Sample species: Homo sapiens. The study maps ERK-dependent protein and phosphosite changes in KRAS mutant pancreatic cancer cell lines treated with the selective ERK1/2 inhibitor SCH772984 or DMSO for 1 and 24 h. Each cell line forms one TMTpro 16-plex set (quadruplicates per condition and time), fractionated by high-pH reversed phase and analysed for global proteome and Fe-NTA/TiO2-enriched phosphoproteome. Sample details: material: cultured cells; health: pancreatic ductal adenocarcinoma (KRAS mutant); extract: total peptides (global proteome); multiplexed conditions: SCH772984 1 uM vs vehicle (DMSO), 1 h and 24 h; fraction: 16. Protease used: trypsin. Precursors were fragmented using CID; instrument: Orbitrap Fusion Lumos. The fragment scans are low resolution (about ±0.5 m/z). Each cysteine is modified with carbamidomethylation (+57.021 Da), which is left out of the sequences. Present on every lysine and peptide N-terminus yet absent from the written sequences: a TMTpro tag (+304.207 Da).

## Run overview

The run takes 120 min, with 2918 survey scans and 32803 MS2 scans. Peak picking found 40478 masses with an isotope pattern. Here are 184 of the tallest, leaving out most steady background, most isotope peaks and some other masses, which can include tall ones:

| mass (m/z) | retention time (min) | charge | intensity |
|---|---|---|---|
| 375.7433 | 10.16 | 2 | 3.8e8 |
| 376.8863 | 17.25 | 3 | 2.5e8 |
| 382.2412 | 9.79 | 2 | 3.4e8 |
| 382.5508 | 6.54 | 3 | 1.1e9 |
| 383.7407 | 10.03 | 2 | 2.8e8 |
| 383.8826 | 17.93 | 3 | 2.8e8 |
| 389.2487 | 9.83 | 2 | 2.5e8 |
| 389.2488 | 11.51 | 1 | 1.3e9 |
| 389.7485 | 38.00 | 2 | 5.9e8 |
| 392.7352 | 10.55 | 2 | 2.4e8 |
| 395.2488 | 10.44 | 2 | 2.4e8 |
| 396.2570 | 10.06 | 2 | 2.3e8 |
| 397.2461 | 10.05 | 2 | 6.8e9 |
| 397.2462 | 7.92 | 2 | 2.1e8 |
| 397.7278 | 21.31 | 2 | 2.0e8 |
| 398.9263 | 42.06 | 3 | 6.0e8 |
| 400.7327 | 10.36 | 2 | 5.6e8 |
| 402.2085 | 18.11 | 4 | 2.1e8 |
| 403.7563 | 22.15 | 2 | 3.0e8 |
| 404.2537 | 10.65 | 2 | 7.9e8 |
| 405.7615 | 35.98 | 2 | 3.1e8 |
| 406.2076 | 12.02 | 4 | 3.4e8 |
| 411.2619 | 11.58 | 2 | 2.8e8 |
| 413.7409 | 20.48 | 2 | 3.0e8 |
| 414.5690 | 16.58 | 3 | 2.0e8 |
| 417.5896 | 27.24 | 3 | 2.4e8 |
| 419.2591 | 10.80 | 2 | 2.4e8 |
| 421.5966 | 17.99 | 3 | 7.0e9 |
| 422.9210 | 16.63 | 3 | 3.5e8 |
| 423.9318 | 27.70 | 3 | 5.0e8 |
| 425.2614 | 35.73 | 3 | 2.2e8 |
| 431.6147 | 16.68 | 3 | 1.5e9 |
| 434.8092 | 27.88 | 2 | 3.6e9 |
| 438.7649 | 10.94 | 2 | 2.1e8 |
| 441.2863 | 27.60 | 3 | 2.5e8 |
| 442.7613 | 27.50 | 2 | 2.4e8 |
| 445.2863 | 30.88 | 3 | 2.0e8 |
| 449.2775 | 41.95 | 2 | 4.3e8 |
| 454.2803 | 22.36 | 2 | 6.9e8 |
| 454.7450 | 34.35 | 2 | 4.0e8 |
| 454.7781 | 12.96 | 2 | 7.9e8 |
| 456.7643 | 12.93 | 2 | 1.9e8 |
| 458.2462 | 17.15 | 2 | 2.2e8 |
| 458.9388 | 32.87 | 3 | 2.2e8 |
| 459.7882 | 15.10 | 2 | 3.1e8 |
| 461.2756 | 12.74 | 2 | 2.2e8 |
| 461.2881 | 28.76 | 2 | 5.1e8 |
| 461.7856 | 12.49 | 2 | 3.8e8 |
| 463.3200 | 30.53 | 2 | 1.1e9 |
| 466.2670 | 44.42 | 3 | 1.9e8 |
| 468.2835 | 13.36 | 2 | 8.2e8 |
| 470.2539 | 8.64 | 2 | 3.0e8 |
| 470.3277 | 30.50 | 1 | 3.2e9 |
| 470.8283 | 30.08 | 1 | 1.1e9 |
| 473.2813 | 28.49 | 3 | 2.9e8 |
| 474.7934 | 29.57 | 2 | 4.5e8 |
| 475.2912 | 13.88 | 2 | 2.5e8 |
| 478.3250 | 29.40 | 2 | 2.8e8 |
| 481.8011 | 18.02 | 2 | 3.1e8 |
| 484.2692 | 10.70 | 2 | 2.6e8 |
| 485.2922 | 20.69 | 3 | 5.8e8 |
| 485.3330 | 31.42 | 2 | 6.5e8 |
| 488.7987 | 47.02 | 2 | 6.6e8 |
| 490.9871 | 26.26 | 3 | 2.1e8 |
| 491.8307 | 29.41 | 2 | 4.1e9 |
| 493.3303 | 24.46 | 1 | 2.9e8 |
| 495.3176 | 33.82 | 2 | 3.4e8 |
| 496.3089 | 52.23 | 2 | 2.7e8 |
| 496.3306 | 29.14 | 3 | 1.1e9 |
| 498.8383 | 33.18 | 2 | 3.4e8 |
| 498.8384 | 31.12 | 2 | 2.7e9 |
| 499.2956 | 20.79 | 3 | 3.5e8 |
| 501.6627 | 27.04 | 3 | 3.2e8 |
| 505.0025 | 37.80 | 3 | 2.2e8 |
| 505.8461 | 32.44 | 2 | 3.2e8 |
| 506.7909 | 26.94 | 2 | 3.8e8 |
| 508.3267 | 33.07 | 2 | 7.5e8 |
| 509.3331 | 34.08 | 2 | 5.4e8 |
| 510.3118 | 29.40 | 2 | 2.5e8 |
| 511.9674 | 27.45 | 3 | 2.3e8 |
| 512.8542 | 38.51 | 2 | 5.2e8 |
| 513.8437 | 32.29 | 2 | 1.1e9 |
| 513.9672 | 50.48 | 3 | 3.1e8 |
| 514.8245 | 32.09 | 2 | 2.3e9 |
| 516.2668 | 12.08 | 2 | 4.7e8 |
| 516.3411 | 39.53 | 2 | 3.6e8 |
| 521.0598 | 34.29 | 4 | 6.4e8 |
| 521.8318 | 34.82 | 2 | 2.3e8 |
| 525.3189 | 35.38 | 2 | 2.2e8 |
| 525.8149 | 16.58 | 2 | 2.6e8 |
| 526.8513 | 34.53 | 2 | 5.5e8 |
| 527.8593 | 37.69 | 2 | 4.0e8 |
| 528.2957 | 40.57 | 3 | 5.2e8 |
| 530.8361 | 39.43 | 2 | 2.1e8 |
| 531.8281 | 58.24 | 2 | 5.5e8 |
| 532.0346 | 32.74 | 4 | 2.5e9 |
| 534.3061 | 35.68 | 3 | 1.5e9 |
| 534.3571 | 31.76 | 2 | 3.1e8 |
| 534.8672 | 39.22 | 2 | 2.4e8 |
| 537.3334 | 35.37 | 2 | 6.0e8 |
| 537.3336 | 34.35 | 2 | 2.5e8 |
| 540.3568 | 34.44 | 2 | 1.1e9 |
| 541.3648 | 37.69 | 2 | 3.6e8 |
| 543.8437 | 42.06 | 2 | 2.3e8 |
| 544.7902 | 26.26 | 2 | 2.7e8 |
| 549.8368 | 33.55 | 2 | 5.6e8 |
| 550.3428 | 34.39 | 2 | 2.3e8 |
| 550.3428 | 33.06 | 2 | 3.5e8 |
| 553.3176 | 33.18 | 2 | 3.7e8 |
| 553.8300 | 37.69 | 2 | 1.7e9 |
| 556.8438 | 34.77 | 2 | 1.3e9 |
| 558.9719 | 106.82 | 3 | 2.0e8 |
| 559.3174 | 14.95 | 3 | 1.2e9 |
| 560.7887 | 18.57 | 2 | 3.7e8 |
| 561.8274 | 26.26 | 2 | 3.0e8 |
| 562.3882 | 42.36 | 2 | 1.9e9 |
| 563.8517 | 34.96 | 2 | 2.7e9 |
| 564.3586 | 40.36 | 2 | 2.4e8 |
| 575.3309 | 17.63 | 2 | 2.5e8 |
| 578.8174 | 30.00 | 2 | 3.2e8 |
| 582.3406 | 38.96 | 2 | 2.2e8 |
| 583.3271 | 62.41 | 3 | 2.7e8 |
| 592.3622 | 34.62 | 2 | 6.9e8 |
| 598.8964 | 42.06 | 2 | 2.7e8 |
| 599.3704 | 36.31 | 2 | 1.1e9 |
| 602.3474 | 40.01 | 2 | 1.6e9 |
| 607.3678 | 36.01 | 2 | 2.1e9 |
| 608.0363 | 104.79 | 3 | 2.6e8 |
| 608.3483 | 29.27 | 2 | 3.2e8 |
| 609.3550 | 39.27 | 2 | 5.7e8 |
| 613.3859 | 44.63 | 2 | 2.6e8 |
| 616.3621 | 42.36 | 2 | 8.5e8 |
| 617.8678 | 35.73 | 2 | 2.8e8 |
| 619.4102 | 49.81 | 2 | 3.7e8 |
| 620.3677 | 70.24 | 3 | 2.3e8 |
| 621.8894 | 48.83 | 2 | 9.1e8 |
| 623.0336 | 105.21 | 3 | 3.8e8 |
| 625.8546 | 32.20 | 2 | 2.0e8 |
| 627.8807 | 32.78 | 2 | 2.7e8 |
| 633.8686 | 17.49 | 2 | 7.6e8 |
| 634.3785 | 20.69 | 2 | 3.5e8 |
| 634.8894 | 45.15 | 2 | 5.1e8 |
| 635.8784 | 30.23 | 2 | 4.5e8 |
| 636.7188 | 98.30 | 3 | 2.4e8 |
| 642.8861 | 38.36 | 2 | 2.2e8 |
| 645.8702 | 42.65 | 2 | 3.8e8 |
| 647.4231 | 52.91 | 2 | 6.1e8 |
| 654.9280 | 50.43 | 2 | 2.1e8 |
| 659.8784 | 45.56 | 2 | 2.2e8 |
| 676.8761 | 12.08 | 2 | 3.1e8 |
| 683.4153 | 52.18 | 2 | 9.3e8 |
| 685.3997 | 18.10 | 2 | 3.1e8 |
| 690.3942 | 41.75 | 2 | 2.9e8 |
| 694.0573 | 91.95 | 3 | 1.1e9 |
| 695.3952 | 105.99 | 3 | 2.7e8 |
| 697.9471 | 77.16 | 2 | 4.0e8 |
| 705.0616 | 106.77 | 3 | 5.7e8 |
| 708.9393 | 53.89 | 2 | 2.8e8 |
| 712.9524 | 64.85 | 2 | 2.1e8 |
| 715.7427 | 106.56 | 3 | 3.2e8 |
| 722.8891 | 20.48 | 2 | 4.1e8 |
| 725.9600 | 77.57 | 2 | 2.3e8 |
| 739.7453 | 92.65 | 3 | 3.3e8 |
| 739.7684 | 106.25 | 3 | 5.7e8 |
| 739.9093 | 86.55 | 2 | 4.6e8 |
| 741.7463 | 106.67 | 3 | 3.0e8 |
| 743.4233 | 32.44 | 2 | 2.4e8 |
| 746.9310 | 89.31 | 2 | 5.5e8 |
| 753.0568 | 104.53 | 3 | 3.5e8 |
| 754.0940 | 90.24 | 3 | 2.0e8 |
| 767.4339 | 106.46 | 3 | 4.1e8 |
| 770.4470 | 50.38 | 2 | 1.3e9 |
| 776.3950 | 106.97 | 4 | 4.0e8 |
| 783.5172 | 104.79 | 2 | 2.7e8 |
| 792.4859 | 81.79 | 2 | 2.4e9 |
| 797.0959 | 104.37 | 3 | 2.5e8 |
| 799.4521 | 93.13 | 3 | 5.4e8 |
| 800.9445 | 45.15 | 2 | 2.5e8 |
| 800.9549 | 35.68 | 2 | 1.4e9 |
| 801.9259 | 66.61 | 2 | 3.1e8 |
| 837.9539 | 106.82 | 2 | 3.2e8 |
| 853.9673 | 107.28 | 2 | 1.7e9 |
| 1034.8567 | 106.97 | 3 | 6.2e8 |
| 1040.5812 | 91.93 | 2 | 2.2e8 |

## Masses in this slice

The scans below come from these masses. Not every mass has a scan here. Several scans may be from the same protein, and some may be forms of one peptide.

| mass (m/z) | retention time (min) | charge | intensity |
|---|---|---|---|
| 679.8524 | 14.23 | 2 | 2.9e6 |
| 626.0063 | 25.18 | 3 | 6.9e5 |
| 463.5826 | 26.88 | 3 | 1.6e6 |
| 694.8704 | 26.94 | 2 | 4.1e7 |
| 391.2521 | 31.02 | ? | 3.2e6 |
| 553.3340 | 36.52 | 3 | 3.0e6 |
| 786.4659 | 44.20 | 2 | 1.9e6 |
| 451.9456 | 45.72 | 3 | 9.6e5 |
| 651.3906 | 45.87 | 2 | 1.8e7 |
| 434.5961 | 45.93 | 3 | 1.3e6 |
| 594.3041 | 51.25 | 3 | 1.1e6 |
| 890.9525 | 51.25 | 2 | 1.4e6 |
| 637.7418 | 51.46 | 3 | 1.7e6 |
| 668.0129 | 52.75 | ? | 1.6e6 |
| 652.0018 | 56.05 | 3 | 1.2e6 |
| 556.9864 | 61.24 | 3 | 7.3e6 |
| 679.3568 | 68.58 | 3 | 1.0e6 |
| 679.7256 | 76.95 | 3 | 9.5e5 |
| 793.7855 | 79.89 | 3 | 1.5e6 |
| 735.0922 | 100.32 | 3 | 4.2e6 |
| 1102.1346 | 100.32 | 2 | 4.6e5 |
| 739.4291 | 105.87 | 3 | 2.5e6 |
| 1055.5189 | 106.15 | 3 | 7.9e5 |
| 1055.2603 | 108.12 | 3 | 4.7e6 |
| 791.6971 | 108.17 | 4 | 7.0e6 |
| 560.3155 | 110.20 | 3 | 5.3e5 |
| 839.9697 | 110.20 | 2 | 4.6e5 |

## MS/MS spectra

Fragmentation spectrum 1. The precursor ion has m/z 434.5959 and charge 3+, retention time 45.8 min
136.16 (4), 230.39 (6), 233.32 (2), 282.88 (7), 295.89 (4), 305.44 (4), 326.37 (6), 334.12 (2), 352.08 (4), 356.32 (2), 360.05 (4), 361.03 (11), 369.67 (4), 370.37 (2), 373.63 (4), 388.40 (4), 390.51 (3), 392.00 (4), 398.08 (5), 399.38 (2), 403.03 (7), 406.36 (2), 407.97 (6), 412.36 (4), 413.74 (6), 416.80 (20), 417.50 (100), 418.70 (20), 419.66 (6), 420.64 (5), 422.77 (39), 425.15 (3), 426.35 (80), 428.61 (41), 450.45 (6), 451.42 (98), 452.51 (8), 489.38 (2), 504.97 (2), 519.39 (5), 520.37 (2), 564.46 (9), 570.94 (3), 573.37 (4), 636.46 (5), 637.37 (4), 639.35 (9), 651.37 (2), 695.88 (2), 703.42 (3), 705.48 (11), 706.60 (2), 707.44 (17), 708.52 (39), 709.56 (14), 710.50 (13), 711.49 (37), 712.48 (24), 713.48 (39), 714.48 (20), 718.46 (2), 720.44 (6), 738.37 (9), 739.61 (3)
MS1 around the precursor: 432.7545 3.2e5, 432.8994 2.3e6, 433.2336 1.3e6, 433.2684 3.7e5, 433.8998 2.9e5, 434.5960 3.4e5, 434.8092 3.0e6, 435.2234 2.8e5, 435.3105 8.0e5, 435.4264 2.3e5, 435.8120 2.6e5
Assignment: AGMSSLK (0.60); else SAGAM(+15.99)LK (0.15)
The fragments do not clearly separate these candidates.
From: T-complex protein 1 subunit zeta (CCT6A, P40227) (or a close relative), if the peptide is right
Interpreted peaks under the best match: 451.42 y1+, 564.46 y2+, 426.35 b6++, 417.50 b6-H2O++, 361.03 b5-H2O++ or y4-H2O++, 738.37 b5+ or y4+, 428.61 prec-H2O+++, 452.51 y1+ 13C

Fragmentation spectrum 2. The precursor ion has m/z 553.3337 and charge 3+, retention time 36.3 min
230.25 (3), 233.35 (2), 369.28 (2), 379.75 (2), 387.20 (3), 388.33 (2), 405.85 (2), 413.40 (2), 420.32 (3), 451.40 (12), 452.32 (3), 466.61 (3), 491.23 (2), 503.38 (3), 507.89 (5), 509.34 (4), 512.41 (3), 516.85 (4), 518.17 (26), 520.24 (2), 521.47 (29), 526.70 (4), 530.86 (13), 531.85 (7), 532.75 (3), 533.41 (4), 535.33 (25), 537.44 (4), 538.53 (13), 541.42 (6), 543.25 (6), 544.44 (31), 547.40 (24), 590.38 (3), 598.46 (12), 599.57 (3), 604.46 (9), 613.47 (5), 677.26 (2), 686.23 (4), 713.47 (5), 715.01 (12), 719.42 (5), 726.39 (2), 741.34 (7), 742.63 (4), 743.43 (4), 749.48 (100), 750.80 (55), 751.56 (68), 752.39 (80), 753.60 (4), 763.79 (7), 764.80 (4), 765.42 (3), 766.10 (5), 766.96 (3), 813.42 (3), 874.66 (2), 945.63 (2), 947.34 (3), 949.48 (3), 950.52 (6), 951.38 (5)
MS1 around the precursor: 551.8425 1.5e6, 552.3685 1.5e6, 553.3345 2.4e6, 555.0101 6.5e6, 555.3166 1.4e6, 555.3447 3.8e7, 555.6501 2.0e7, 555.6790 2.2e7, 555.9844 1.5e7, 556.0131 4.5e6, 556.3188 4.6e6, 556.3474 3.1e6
Assignment: RPTVSSQFK (0.75)
From: Unconventional myosin-X (MYO10, Q9HD67), if the peptide is right
Interpreted peaks: 451.40 y1+, 598.46 y2+, 726.39 y3+, 813.42 y4+, 379.75 b4++, 530.86 b7++, 604.46 b8++, 547.40 prec-H2O+++, 452.32 y1+ 13C

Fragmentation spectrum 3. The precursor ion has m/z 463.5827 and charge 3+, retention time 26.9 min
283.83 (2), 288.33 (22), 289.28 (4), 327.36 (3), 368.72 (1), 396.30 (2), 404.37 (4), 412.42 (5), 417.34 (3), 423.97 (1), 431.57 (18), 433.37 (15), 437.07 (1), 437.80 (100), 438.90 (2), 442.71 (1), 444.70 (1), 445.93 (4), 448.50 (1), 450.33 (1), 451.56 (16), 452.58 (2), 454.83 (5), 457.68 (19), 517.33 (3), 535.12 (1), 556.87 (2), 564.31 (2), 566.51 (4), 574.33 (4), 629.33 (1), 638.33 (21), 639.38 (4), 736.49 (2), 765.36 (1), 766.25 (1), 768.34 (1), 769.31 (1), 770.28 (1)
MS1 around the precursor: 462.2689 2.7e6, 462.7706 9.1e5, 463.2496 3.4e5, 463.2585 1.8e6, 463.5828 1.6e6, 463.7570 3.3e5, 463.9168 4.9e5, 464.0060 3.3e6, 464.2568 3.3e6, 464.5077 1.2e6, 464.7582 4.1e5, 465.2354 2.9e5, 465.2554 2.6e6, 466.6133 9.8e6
Assignment: VCGDSDK (0.90)
From: T-complex protein 1 subunit zeta (CCT6A, P40227)
Interpreted peaks: 451.56 y1+, 566.51 y2+, 327.36 y3++, 404.37 b1+, 412.42 b5++, 433.37 y1-H2O+, 457.68 prec-H2O+++, 452.58 y1+ 13C

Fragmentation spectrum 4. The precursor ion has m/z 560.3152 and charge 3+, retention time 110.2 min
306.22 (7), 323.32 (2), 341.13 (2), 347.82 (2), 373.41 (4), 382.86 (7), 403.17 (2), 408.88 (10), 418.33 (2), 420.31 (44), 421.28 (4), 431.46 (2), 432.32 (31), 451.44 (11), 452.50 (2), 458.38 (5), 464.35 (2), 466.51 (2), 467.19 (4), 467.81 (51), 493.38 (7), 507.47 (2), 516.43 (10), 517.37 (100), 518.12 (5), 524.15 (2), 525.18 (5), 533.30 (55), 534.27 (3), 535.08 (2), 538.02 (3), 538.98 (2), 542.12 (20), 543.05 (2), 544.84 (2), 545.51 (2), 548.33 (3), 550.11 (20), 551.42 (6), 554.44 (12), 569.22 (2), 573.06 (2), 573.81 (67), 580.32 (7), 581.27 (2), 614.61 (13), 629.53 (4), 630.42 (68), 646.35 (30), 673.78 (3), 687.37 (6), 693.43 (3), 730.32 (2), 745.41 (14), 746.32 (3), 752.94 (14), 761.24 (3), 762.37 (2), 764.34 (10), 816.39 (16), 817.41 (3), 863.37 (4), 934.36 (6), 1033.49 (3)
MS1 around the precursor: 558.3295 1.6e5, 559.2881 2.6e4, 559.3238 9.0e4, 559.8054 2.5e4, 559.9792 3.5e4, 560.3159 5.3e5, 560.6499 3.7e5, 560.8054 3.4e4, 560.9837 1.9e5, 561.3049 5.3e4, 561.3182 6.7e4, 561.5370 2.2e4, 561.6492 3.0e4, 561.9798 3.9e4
Assignment: LCDAVAVLLNMR (0.99)
From: Lanosterol synthase (LSS, P48449)
Interpreted peaks: 306.22 y2+, 420.31 y3+, 533.30 y4+, 646.35 y5+, 745.41 y6+, 373.41 y6++, 816.39 y7+, 408.88 y7++, 458.38 y8++, 551.42 y10++, 418.33 b1+, 693.43 b3+, 764.34 b4+, 863.37 b5+, 432.32 b5++, 934.36 b6+, 467.81 b6++, 1033.49 b7+, 517.37 b7++, 573.81 b8++, 630.42 b9++, 687.37 b10++, 752.94 b11++, 554.44 prec-H2O+++, 421.28 y3+ 13C, 534.27 y4+ 13C, 817.41 y7+ 13C

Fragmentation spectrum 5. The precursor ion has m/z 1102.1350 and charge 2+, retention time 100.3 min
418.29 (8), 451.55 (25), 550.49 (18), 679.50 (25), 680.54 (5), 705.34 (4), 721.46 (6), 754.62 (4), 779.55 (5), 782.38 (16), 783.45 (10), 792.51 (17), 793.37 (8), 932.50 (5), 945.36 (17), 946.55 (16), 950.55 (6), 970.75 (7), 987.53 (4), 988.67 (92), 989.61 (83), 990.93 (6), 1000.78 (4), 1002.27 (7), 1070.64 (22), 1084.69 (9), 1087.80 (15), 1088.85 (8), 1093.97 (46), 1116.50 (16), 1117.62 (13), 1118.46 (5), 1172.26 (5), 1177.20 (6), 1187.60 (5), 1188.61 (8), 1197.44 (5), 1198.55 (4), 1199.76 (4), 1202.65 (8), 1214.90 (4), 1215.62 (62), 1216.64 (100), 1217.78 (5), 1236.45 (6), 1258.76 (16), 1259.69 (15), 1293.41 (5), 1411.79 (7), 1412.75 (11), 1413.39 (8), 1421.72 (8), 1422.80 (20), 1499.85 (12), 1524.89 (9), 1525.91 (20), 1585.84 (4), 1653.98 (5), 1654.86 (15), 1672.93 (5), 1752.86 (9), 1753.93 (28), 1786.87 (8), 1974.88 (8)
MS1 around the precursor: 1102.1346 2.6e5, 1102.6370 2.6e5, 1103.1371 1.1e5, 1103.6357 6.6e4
Assignment: LNSYYGNVPVIEVK (0.99)
From: Putative pre-mRNA-splicing factor ATP-dependent RNA helicase DHX32 (DHX32, Q7L7V1)
Interpreted peaks: 451.55 y1+, 550.49 y2+, 679.50 y3+, 792.51 y4+, 988.67 y6+, 1087.80 y7+, 1258.76 y9+, 1421.72 y10+, 418.29 b1+, 782.38 b4+, 945.36 b5+, 1002.27 b6+, 1116.50 b7+, 1215.62 b8+, 1411.79 b10+, 1524.89 b11+, 1752.86 b13+, 970.75 y6-H2O+, 1070.64 y7-NH3+, 1654.86 y12-NH3+, 1197.44 b8-H2O+, 754.62 a4+, 1187.60 a8+, 1093.97 prec-NH3++, 680.54 y3+ 13C, 783.45 b4+ 13C, 793.37 y4+ 13C, 1088.85 y7+ 13C, 1117.62 b7+ 13C, 1259.69 y9+ 13C

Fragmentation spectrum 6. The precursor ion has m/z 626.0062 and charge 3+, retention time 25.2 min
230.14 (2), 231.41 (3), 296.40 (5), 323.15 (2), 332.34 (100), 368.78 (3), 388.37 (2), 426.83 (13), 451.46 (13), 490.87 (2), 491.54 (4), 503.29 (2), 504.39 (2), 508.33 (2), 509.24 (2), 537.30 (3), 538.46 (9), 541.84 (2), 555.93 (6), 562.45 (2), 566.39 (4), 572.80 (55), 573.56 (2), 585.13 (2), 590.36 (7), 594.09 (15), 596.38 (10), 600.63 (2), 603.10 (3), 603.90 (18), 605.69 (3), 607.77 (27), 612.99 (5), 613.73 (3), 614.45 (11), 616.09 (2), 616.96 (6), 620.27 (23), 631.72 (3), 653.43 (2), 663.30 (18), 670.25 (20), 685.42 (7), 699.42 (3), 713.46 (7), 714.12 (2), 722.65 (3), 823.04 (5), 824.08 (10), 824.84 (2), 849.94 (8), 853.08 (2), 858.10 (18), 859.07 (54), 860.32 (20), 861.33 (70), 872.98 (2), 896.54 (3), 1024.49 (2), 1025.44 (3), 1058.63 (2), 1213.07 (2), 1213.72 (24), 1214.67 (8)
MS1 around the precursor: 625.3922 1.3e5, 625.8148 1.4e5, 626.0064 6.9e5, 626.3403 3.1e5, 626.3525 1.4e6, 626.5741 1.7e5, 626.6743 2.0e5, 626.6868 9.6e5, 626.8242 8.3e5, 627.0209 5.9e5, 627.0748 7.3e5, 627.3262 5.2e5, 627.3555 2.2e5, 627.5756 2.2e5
Assignment: RSDPGTSGEAYK (0.95)
From: Presenilin-associated rhomboid-like protein, mitochondrial (PARL, Q9H300)
Interpreted peaks: 451.46 y1+, 614.45 y2+, 685.42 y3+, 1213.72 y9+, 607.77 y9++, 231.41 b1++, 663.30 b3+, 332.34 b3++, 503.29 b7++, 713.46 b11++, 596.38 b9++ or y2-H2O+, 620.27 prec-H2O+++, 1214.67 y9+ 13C

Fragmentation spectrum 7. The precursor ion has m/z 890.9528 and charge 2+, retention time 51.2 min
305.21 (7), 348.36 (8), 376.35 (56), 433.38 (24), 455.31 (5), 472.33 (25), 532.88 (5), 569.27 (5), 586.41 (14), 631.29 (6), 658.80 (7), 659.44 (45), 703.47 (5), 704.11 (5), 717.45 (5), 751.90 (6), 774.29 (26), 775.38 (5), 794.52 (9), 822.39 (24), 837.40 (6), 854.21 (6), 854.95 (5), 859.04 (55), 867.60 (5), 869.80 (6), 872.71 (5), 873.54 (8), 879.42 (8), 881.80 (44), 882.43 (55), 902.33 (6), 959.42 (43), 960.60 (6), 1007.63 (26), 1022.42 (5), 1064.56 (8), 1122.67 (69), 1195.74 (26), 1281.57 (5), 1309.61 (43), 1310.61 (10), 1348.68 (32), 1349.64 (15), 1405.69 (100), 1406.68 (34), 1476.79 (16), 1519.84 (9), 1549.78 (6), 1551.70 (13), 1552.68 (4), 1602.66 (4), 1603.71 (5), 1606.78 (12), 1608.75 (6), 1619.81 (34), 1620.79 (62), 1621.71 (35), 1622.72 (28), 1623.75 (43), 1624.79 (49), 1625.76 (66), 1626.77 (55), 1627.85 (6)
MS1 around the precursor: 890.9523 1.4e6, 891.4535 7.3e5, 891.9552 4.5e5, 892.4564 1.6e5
Assignment: AGPEYGQGMNPISR (0.99)
From: Double-stranded RNA-binding protein Staufen homolog 2 (STAU2, Q9NUL3)
Interpreted peaks: 472.33 y4+, 586.41 y5+, 717.45 y6+, 774.29 y7+, 902.33 y8+, 959.42 y9+, 1122.67 y10+, 1348.68 y12+, 1405.69 y13+, 703.47 y13++, 376.35 b1+, 433.38 b2+, 659.44 b4+, 822.39 b5+, 879.42 b6+, 1007.63 b7+, 1064.56 b8+, 1195.74 b9+, 1309.61 b10+, 1519.84 b12+, 1606.78 b13+, 455.31 y4-NH3+, 569.27 y5-NH3+, 348.36 a1+, 631.29 a4+, 794.52 a5+, 1281.57 a10+, 881.80 prec-H2O++, 775.38 y7+ 13C, 960.60 y9+ 13C, 1310.61 b10+ 13C, 1349.64 y12+ 13C

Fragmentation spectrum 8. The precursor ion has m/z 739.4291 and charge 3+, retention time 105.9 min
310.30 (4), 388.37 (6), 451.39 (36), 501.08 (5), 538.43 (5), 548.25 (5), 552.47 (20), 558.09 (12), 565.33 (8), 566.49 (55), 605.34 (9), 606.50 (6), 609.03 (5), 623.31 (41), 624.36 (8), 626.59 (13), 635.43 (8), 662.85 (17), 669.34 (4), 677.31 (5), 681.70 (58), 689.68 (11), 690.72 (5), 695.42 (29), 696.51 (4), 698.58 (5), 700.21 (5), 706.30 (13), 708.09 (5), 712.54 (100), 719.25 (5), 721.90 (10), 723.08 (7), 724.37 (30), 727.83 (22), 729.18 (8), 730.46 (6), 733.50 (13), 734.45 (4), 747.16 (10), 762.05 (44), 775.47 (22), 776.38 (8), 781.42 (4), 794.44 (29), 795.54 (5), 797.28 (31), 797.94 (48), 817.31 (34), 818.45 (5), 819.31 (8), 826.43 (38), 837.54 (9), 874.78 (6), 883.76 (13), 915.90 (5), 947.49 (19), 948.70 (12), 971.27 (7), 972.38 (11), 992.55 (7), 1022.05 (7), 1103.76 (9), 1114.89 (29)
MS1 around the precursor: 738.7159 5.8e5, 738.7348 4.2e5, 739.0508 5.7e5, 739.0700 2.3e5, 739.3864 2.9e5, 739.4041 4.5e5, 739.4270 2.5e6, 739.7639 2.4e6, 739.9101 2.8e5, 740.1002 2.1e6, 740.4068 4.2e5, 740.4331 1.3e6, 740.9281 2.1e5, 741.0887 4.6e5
Assignment: LTSLDIPATYLTGDK (0.99)
From: RecQ-like DNA helicase BLM (BLM, P54132)
Interpreted peaks: 451.39 y1+, 566.49 y2+, 623.31 y3+, 724.37 y4+, 837.54 y5+, 635.43 y9++, 947.49 b6+, 609.03 b9++, 747.16 b11++, 797.94 b12++, 826.43 b13++, 883.76 b14++, 548.25 y2-H2O+, 605.34 y3-H2O+, 706.30 y4-H2O+, 733.50 prec-H2O+++, 624.36 y3+ 13C

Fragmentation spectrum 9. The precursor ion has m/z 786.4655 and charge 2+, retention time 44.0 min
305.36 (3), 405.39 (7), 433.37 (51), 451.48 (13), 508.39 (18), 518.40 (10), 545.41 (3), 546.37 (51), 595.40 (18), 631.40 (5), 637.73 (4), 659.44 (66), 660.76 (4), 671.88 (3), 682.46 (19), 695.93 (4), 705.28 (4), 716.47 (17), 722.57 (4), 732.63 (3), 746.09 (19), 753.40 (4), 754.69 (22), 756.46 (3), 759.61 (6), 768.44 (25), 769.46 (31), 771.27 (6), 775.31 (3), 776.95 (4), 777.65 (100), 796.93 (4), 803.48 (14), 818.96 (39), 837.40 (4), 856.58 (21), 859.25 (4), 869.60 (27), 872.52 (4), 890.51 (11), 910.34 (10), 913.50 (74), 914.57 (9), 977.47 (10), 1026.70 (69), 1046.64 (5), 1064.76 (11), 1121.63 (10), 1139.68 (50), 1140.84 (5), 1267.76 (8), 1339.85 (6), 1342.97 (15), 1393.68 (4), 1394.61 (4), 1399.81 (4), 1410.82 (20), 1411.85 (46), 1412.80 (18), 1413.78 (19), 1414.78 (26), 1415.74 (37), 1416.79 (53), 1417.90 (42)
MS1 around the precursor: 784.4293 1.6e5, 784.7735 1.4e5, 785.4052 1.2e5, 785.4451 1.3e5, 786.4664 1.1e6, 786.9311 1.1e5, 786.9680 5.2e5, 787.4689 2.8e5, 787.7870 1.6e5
Assignment: QILGSSSSGK (0.99)
From: Putative pre-mRNA-splicing factor ATP-dependent RNA helicase DHX32 (DHX32, Q7L7V1)
Interpreted peaks: 451.48 y1+, 508.39 y2+, 595.40 y3+, 682.46 y4+, 769.46 y5+, 856.58 y6+, 913.50 y7+, 1026.70 y8+, 1139.68 y9+, 546.37 b2+, 659.44 b3+, 716.47 b4+, 803.48 b5+, 890.51 b6+, 977.47 b7+, 1064.76 b8+, 1121.63 b9+, 872.52 b6-H2O+, 1046.64 b8-H2O+, 405.39 a1+, 518.40 a2+, 631.40 a3+, 433.37 b1+ or y1-H2O+, 777.65 prec-H2O++, 914.57 y7+ 13C, 1140.84 y9+ 13C

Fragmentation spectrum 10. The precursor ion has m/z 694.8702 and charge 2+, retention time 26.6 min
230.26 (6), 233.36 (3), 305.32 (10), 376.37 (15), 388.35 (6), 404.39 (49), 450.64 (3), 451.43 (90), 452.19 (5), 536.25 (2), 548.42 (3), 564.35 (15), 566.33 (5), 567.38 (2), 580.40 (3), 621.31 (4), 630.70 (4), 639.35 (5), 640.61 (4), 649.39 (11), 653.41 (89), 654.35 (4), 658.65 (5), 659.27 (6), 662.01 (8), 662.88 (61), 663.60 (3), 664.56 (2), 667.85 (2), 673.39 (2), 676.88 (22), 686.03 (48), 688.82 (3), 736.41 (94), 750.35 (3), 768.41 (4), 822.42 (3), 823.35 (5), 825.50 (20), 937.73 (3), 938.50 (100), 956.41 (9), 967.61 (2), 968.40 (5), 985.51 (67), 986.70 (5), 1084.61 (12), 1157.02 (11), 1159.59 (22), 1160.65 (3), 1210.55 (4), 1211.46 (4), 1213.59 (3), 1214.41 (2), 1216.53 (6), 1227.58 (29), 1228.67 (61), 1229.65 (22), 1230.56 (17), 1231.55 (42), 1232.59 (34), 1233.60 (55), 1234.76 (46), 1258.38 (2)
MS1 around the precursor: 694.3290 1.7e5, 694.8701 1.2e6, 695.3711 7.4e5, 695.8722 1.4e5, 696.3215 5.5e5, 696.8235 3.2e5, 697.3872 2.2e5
The same neutral mass as scan 3, at another charge and at about the same time. Recurring here: scan 3's b1+, y1+ and y2+.
Assignment: VCGDSDK (0.99)
From: T-complex protein 1 subunit zeta (CCT6A, P40227)
Interpreted peaks: 451.43 y1+, 566.33 y2+, 653.41 y3+, 768.41 y4+, 825.50 y5+, 985.51 y6+, 404.39 b1+, 564.35 b2+, 621.31 b3+, 736.41 b4+, 823.35 b5+, 938.50 b6+, 548.42 y2-H2O+, 967.61 y6-H2O+, 968.40 y6-NH3+, 376.37 a1+, 686.03 prec-H2O++, 567.38 y2+ 13C, 654.35 y3+ 13C, 986.70 y6+ 13C

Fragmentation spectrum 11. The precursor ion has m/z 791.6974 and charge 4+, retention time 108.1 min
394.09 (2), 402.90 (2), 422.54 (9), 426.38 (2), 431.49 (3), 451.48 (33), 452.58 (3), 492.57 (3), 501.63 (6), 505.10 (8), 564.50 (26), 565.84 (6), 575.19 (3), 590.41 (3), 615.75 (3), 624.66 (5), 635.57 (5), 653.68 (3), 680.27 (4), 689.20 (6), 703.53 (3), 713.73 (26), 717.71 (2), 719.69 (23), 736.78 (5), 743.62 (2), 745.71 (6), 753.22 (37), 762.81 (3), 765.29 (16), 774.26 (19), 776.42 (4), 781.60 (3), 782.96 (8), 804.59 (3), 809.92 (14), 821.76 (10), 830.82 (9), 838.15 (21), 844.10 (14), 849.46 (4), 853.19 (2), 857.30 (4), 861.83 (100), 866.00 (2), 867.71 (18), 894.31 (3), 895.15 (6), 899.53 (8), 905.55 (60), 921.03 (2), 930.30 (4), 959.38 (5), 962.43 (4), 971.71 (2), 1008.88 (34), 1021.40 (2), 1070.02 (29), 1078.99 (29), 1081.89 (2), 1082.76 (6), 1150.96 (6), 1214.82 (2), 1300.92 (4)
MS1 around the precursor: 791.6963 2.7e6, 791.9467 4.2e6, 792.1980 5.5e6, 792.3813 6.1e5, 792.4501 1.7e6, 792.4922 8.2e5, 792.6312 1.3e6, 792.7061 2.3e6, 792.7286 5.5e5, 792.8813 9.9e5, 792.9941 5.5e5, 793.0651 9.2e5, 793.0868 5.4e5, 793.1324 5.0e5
Assignment: GVEITGFPEAQALGLEVFHAGTALK (0.99)
From: Trifunctional purine biosynthetic protein adenosine-3 (GART, P22102)
Interpreted peaks: 451.48 y1+, 564.50 y2+, 635.57 y3+, 736.78 y4+, 774.26 y12++, 830.82 y13++, 930.30 y15++, 1078.99 y18++, 590.41 b3+, 703.53 b4+, 804.59 b5+, 861.83 b6+, 753.22 b12++, 809.92 b13++, 838.15 b14++, 959.38 b16++, 1150.96 b19++, 1214.82 b21++, 1300.92 b23++, 765.29 y12-H2O++, 1070.02 y18-H2O++, 713.73 y18-H2O+++, 719.69 y4-NH3+ or y18+++, 1008.88 b17++ or b7+, 452.58 y1+ 13C

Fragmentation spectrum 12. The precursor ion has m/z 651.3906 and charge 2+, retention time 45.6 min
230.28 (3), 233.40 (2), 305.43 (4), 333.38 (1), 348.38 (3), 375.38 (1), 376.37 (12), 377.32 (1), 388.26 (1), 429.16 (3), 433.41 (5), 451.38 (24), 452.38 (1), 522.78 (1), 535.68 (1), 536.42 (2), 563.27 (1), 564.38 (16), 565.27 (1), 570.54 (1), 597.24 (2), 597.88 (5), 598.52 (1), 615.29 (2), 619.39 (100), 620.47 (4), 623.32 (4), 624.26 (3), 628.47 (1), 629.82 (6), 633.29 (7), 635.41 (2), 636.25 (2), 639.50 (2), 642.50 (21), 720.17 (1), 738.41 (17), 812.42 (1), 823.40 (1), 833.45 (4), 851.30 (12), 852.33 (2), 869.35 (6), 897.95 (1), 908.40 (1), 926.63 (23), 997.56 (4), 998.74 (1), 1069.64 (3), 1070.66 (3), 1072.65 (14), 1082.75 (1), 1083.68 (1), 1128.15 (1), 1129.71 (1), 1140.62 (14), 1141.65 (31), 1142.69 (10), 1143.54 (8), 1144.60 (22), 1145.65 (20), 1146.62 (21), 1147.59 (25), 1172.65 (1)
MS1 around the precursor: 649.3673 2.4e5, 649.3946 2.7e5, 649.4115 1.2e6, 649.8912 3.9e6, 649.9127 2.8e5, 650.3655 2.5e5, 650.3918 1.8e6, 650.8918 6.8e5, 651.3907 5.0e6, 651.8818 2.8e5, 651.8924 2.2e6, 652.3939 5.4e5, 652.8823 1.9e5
Assignment: AGMSSLK (0.95)
From: T-complex protein 1 subunit zeta (CCT6A, P40227) (or a close relative)
Interpreted peaks: 451.38 y1+, 926.63 y6+, 376.37 b1+, 633.29 b4-H2O+, 833.45 b6-H2O+, 348.38 a1+, 623.32 a4+, 564.38 b3+ or y2+, 738.41 b5+ or y4+, 642.50 prec-H2O++, 377.32 b1+ 13C, 452.38 y1+ 13C

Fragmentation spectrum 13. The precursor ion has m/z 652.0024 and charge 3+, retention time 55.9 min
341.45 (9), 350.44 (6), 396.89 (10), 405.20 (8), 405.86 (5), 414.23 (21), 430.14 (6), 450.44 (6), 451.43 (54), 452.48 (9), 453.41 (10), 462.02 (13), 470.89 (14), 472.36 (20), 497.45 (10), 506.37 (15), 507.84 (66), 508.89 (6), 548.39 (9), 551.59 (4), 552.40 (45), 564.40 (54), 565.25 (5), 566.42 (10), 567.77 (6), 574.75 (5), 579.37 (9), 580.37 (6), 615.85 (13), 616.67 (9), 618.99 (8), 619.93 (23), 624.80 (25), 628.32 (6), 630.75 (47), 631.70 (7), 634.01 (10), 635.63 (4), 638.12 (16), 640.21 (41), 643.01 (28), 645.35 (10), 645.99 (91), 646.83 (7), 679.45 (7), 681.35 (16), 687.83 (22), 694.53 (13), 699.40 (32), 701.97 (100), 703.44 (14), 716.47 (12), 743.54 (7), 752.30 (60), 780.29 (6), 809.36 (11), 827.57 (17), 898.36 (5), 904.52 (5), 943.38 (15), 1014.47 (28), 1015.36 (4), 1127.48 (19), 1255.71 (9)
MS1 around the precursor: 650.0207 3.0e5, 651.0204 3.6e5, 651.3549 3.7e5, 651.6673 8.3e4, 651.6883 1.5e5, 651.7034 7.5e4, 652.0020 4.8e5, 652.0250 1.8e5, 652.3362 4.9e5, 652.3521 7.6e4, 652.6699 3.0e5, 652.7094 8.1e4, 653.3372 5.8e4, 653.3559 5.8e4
Assignment: DCEAYALQM(+15.99)TK (0.99)
From: Exosome RNA helicase MTR4 (MTREX, P42285)
Interpreted peaks: 451.43 y1+, 552.40 y2+, 699.40 y3+, 350.44 y3++, 827.57 y4+, 414.23 y4++, 470.89 y5++, 506.37 y6++, 687.83 y9++, 780.29 b4+, 943.38 b5+, 472.36 b5++, 1014.47 b6+, 507.84 b6++, 1127.48 b7+, 564.40 b7++, 1255.71 b8+, 628.32 b8++, 701.97 b9++, 752.30 b10++, 462.02 y5-H2O++, 497.45 y6-H2O++, 743.54 b10-H2O++, 681.35 a3+ or y3-H2O+, 645.99 prec-H2O+++, 452.48 y1+ 13C, 1015.36 b6+ 13C

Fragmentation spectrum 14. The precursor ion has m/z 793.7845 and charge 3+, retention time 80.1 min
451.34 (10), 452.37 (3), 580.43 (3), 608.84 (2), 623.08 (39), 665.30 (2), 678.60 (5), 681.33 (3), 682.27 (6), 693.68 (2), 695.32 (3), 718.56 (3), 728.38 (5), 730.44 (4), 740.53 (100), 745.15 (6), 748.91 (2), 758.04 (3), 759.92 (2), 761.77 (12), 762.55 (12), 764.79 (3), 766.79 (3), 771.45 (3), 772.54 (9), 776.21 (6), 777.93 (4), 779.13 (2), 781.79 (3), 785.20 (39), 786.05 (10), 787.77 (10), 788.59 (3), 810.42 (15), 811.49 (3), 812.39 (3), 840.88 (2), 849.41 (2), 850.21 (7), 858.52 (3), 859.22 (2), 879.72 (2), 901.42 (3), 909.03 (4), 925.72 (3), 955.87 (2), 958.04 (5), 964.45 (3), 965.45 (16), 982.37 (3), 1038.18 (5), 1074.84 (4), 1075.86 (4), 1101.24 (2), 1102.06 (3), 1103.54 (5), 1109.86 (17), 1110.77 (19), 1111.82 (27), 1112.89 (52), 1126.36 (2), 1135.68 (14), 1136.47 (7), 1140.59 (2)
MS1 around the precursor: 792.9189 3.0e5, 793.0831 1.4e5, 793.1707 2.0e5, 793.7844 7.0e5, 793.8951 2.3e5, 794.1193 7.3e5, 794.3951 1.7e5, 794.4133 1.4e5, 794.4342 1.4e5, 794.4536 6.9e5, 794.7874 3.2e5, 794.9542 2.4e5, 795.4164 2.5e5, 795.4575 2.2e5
Assignment: CSLFKPLDETEK (0.99)
From: Putative pre-mRNA-splicing factor ATP-dependent RNA helicase DHX32 (DHX32, Q7L7V1)
Interpreted peaks: 451.34 y1+, 580.43 y2+, 681.33 y3+, 810.42 y4+, 1135.68 y7+, 665.30 b3+, 812.39 b4+, 623.08 b5++, 965.45 b11++, 787.77 prec-H2O+++, 452.37 y1+ 13C, 811.49 y4+ 13C

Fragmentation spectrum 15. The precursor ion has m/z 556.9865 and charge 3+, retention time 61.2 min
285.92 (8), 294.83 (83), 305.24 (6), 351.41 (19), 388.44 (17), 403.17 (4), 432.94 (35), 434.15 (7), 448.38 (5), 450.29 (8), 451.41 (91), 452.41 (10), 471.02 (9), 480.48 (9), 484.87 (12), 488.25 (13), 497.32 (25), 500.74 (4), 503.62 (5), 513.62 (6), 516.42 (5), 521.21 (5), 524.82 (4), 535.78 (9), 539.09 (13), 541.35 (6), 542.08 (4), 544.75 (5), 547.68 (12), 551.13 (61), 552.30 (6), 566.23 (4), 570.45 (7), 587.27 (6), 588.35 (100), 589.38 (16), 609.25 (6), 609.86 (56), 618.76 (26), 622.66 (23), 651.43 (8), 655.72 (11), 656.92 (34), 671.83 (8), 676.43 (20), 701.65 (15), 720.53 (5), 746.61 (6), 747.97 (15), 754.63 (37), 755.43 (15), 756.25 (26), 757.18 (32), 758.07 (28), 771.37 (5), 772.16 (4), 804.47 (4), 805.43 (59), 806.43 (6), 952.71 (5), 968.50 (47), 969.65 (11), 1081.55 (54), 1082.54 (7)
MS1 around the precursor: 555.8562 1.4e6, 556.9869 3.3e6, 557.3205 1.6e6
Assignment: EIEEYIHK (0.99)
From: Exosome RNA helicase MTR4 (MTREX, P42285)
Interpreted peaks: 451.41 y1+, 588.35 y2+, 294.83 y2++, 351.41 y3++, 432.94 y4++, 497.32 y5++, 618.76 y7++, 676.43 b3+, 805.43 b4+, 403.17 b4++, 968.50 b5+, 484.87 b5++, 1081.55 b6+, 541.35 b6++, 609.86 b7++, 570.45 y2-H2O+, 488.25 y5-H2O++, 551.13 prec-H2O+++, 452.41 y1+ 13C, 589.38 y2+ 13C, 806.43 b4+ 13C, 969.65 b5+ 13C, 1082.54 b6+ 13C

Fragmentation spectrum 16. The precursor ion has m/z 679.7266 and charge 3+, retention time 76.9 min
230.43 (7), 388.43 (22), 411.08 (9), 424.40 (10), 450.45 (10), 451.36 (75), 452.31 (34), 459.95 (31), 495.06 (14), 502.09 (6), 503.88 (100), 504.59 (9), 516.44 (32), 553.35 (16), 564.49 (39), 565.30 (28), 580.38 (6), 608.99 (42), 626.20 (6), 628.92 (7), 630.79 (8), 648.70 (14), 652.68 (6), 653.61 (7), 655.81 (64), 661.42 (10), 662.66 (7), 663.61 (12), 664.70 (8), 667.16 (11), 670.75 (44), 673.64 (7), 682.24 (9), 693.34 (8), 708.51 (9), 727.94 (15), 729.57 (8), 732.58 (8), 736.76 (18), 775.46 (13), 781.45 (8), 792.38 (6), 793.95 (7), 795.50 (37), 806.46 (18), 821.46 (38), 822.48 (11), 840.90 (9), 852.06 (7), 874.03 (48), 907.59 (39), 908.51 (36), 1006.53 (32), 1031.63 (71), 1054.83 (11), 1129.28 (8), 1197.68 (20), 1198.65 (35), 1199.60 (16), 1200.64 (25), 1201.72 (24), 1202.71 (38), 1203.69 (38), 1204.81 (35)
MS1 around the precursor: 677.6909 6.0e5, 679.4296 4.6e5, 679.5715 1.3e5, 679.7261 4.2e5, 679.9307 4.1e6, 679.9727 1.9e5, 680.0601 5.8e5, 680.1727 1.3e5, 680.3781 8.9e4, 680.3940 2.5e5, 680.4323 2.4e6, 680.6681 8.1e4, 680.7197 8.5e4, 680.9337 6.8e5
Assignment: FQIQPLPQSENK (0.99)
From: PHD finger protein 21A (PHF21A, Q96BD5)
Interpreted peaks: 451.36 y1+, 781.45 y4+, 1006.53 y6+, 503.88 y6++, 608.99 y8++, 729.57 y10++, 580.38 b2+, 693.34 b3+, 821.46 b4+, 1031.63 b6+, 516.44 b6++, 628.92 b8++, 736.76 b10++, 663.61 b9-H2O++, 727.94 b10-H2O++, 822.48 b4+ 13C

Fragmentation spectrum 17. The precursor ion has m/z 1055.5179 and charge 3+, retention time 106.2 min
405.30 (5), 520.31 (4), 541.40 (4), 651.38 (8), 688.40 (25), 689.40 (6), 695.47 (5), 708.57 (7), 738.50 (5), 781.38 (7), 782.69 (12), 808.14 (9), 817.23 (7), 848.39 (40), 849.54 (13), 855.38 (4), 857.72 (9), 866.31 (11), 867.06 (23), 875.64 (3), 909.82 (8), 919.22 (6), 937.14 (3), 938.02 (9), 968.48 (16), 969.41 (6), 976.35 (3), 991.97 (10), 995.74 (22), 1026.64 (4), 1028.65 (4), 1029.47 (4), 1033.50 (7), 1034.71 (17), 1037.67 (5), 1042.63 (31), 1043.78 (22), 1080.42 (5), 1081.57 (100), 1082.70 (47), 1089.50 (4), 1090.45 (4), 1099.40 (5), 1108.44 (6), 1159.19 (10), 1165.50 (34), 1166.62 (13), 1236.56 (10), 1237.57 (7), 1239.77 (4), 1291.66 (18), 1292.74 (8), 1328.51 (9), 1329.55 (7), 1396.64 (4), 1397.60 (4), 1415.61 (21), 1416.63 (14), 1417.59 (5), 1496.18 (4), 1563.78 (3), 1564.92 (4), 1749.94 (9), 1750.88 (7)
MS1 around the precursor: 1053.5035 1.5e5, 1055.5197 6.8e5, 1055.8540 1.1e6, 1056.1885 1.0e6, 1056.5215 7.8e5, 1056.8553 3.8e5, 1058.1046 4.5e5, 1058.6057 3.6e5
Assignment: YNLCIIPIGGGTSVSYGLM(+15.99)CPADETR (0.99)
From: Alkyldihydroxyacetonephosphate synthase, peroxisomal (AGPS, O00116)
Interpreted peaks: 405.30 y3+, 520.31 y4+, 688.40 y6+, 848.39 y7+, 1108.44 y9+, 1165.50 y10+, 1328.51 y11+, 1415.61 y12+, 1042.63 y20++, 695.47 b3+, 855.38 b4+, 968.48 b5+, 1081.57 b6+, 1291.66 b8+, 1563.78 b12+, 782.69 b12++, 1749.94 b14+, 875.64 b14++, 919.22 b15++, 1159.19 b19++, 1033.50 y20-H2O++, 991.97 b16-H2O++ or b16-NH3++, 689.40 y6+ 13C, 849.54 y7+ 13C, 969.41 b5+ 13C, 1082.70 b6+ 13C, 1166.62 y10+ 13C, 1292.74 b8+ 13C, 1329.55 y11+ 13C, 1416.63 y12+ 13C, 1564.92 b12+ 13C, 1750.88 b14+ 13C

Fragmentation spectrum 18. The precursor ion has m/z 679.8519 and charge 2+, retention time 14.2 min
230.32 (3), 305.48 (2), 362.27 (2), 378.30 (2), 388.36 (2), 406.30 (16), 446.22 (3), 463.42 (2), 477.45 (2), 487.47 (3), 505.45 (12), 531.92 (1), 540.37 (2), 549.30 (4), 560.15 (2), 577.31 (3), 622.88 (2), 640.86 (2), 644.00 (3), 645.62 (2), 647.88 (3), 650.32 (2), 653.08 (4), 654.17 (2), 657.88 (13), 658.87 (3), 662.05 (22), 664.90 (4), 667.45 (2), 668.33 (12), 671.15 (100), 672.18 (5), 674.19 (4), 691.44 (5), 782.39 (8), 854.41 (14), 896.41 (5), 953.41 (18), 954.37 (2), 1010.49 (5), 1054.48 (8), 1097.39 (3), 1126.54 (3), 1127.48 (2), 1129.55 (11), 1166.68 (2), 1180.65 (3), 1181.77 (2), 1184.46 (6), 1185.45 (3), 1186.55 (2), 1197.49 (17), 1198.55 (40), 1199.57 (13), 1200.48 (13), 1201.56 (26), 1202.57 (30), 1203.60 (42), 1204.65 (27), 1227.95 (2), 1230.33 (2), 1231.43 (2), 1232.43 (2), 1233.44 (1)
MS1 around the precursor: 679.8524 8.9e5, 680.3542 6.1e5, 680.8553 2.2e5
Assignment: TVYNNNSSR (0.99)
From: Unconventional myosin-X (MYO10, Q9HD67)
Interpreted peaks: 577.31 y5+, 691.44 y6+, 854.41 y7+, 953.41 y8+, 406.30 b1+, 505.45 b2+, 668.33 b3+, 782.39 b4+, 896.41 b5+, 1010.49 b6+, 1097.39 b7+, 1184.46 b8+, 446.22 y4-NH3+, 674.19 y6-NH3+, 487.47 b2-H2O+, 378.30 a1+, 671.15 prec-H2O++, 954.37 y8+ 13C, 1185.45 b8+ 13C

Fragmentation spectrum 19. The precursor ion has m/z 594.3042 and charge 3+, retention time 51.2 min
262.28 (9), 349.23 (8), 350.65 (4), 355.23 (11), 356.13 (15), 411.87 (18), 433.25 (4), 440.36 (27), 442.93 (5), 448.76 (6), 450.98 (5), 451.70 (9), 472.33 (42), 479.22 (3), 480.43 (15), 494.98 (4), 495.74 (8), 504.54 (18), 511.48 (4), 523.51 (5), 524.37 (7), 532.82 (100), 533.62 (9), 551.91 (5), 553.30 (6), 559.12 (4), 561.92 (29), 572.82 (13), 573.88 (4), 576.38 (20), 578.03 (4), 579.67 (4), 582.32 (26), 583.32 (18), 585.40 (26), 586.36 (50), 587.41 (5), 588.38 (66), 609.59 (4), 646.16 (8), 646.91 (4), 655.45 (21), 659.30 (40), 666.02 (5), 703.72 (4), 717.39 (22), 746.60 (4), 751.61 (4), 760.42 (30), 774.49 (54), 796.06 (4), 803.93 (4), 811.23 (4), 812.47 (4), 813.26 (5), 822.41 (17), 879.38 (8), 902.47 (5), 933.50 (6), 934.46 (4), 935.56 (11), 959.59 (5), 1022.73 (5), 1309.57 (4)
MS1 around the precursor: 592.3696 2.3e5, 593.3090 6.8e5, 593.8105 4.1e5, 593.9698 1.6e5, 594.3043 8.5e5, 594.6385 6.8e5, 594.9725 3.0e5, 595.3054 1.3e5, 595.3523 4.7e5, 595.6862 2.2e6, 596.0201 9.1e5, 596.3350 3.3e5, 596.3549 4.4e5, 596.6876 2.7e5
Same neutral mass as scan 7, in a different charge state and at about the same time. The peaks in common include that scan's b6+, b10+, y4+, y5+, y6+, y7+, y8+ and y9+.
Assignment: AGPEYGQGMNPISR (0.99)
From: Double-stranded RNA-binding protein Staufen homolog 2 (STAU2, Q9NUL3)
Interpreted peaks: 262.28 y2+, 472.33 y4+, 586.36 y5+, 717.39 y6+, 774.49 y7+, 902.47 y8+, 451.70 y8++, 959.59 y9+, 480.43 y9++, 561.92 y10++, 433.25 b2+, 659.30 b4+, 822.41 b5+, 411.87 b5++, 879.38 b6+, 440.36 b6++, 504.54 b7++, 532.82 b8++, 1309.57 b10+, 655.45 b10++, 760.42 b12++, 803.93 b13++, 588.38 prec-H2O+++, 587.41 y5+ 13C

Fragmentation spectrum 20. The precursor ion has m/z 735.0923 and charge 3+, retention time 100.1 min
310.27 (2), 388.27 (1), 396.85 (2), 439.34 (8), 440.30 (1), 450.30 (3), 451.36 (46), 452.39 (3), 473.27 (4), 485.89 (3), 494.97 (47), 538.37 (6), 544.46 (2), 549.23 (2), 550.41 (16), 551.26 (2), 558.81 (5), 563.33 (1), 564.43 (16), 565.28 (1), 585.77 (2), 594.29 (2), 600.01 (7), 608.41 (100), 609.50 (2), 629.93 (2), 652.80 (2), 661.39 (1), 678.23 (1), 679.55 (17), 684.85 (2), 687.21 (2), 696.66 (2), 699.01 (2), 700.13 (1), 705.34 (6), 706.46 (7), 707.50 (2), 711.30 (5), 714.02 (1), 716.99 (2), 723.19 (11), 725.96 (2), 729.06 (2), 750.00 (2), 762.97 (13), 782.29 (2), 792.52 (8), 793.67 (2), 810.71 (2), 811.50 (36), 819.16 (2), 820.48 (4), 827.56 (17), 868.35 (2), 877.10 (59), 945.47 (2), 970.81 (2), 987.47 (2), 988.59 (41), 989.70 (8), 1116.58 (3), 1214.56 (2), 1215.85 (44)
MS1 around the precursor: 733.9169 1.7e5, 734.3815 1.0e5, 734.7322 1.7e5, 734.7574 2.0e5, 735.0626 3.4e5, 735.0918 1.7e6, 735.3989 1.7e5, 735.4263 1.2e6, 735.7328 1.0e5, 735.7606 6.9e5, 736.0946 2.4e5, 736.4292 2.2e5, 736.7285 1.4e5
The same neutral mass as scan 5, at another charge and at about the same time. Recurring here: scan 5's b7+, b8+, y1+, y2+, y3+, y4+ and y6+.
Assignment: LNSYYGNVPVIEVK (0.99)
From: Putative pre-mRNA-splicing factor ATP-dependent RNA helicase DHX32 (DHX32, Q7L7V1)
Interpreted peaks: 451.36 y1+, 550.41 y2+, 679.55 y3+, 792.52 y4+, 988.59 y6+, 494.97 y6++, 711.30 y10++, 1116.58 b7+, 558.81 b7++, 1215.85 b8+, 608.41 b8++, 706.46 b10++, 762.97 b11++, 877.10 b13++, 827.56 b12++ or y12-H2O++, 452.39 y1+ 13C, 551.26 y2+ 13C, 793.67 y4+ 13C, 989.70 y6+ 13C

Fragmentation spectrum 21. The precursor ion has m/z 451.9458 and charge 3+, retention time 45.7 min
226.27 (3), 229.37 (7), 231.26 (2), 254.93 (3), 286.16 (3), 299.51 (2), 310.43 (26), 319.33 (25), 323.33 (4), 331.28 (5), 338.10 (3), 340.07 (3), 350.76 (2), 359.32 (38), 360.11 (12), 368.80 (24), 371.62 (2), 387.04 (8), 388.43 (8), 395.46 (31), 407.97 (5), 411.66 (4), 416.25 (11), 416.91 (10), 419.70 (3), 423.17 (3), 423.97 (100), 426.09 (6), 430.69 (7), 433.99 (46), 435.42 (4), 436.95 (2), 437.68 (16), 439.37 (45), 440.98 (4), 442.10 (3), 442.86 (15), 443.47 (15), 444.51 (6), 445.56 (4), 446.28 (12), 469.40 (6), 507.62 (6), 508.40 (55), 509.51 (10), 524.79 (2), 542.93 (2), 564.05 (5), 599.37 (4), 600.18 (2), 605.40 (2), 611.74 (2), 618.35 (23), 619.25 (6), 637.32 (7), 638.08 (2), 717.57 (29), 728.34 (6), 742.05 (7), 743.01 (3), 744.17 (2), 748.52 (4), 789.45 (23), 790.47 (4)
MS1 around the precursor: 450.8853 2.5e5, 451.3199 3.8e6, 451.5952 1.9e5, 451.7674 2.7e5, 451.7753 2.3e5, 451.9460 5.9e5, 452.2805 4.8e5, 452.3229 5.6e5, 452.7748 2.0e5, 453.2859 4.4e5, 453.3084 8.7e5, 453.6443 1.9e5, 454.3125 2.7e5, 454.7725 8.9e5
Assignment: EAIVEGK (0.90)
From: Dedicator of cytokinesis protein 1 (DOCK1, Q14185)
Interpreted peaks: 508.40 y2+, 637.32 y3+, 319.33 y3++, 368.80 y4++, 433.99 b1+, 618.35 b3+, 717.57 b4+, 359.32 b4++, 423.97 b5++, 416.25 y5-H2O++, 443.47 b6-H2O++, 446.28 prec-H2O+++, 509.51 y2+ 13C

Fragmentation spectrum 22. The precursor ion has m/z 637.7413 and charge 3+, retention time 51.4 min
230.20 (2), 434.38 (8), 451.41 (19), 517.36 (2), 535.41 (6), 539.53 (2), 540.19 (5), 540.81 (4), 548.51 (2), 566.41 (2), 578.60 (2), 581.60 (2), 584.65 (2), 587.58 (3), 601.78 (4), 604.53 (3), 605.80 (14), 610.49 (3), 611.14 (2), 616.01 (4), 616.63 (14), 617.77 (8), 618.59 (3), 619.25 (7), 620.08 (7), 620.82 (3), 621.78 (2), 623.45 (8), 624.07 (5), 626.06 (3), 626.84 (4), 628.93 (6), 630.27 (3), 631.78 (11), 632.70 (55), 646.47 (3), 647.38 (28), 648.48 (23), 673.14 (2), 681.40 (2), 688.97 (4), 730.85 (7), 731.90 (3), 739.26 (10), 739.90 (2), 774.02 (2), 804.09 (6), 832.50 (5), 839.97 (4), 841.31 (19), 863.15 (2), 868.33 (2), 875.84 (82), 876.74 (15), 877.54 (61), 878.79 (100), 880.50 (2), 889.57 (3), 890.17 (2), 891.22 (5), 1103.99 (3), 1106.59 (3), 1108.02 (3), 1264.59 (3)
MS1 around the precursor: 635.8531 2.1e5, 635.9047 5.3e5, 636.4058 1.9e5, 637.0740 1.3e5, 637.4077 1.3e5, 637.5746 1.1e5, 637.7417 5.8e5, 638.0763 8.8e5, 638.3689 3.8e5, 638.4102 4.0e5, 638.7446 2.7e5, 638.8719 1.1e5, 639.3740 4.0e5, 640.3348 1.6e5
Assignment: ETLPSKPVK (0.99)
From: Cyclin-dependent kinase 12 (CDK12, Q9NYV4)
Interpreted peaks: 451.41 y1+, 647.38 y3+, 632.70 y6++, 688.97 y7++, 739.26 y8++, 434.38 b1+, 535.41 b2+, 832.50 b5+, 681.40 b7++, 517.36 b2-H2O+, 631.78 prec-H2O+++

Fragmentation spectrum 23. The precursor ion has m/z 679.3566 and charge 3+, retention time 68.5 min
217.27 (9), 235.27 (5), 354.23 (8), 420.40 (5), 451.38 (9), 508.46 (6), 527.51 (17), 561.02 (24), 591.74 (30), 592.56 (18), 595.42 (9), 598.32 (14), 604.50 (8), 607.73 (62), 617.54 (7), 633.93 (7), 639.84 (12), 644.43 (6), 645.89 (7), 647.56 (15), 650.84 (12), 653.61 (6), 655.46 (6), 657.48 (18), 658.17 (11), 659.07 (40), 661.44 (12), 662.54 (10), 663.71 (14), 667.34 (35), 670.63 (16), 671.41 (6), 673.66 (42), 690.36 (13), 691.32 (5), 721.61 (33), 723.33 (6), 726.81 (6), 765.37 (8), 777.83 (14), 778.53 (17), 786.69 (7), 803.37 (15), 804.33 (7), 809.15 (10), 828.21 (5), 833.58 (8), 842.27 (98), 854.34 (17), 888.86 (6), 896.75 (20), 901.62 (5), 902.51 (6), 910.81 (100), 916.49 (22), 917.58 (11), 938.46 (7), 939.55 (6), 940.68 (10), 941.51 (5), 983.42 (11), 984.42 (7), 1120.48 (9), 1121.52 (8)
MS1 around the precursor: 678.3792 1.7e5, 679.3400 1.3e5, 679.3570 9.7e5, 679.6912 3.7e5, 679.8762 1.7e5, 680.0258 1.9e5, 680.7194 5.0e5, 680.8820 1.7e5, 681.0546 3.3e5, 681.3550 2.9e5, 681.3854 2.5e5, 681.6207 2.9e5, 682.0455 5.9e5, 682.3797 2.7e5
Assignment: DGNVLLHEMQIQHPT (0.99)
From: T-complex protein 1 subunit zeta (CCT6A, P40227)
Interpreted peaks: 354.23 y3+, 595.42 y5+, 854.34 y7+, 983.42 y8+, 1120.48 y9+, 561.02 y9++, 617.54 y10++, 809.15 y14++, 690.36 b4+, 803.37 b5+, 916.49 b6+, 527.51 b7++, 591.74 b8++, 657.48 b9++, 721.61 b10++, 777.83 b11++, 842.27 b12++, 910.81 b13++, 639.84 b14+++, 901.62 b13-H2O++, 691.32 b4+ 13C, 804.33 b5+ 13C, 917.58 b6+ 13C, 984.42 y8+ 13C

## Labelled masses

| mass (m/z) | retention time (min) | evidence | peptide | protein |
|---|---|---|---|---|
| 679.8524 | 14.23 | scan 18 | TVYNNNSSR | MYO10 |
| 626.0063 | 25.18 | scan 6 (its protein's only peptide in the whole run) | RSDPGTSGEAYK | PARL (rests on one peptide) |
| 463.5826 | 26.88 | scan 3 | VCGDSDK | CCT6A |
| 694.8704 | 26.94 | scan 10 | VCGDSDK | CCT6A |
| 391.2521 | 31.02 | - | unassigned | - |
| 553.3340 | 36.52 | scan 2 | RPTVSSQFK (uncertain) | MYO10, if the peptide is right |
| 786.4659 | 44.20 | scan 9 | QILGSSSSGK | DHX32 |
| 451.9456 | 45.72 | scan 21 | EAIVEGK | DOCK1 |
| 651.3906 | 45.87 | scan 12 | AGMSSLK | CCT6A (or a close relative) |
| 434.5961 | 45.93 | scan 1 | AGMSSLK (uncertain) | CCT6A (or a close relative), if the peptide is right |
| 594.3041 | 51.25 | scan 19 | AGPEYGQGMNPISR | STAU2 |
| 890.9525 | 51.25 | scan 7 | AGPEYGQGMNPISR | STAU2 |
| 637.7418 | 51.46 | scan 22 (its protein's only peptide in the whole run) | ETLPSKPVK | CDK12 (rests on one peptide) |
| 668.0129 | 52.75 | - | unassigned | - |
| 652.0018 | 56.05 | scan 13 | DCEAYALQM(+15.99)TK | MTREX |
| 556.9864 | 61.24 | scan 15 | EIEEYIHK | MTREX |
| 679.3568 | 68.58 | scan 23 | DGNVLLHEMQIQHPT | CCT6A |
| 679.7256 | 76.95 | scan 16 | FQIQPLPQSENK | PHF21A |
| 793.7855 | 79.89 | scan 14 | CSLFKPLDETEK | DHX32 |
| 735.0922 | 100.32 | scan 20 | LNSYYGNVPVIEVK | DHX32 |
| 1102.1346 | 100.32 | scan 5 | LNSYYGNVPVIEVK | DHX32 |
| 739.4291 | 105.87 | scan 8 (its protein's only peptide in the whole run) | LTSLDIPATYLTGDK | BLM (rests on one peptide) |
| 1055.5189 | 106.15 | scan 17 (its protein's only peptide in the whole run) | YNLCIIPIGGGTSVSYGLM(+15.99)CPADETR | AGPS (rests on one peptide) |
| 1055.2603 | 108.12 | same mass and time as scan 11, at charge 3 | GVEITGFPEAQALGLEVFHAGTALK | GART |
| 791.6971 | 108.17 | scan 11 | GVEITGFPEAQALGLEVFHAGTALK | GART |
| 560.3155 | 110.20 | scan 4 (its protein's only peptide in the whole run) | LCDAVAVLLNMR | LSS (rests on one peptide) |
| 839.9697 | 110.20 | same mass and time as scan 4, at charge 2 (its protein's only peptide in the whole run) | LCDAVAVLLNMR | LSS (rests on one peptide) |

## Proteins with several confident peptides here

- Scans 3, 10, 12 and 23: 3 peptides of T-complex protein 1 subunit zeta (CCT6A, P40227). These scans cover residues 59-73, 281-287 and 524-530 of its 531 residues. 1 of the peptides could also come from a close relative. Scan 1 may belong here too.
- Scans 5, 9, 14 and 20: 3 peptides of Putative pre-mRNA-splicing factor ATP-dependent RNA helicase DHX32 (DHX32, Q7L7V1). These scans cover residues 225-238, 316-327 and 390-399 of its 743 residues.
- Scans 13 and 15: 2 peptides of Exosome RNA helicase MTR4 (MTREX, P42285). These scans cover residues 398-408 and 639-646 of its 1042 residues.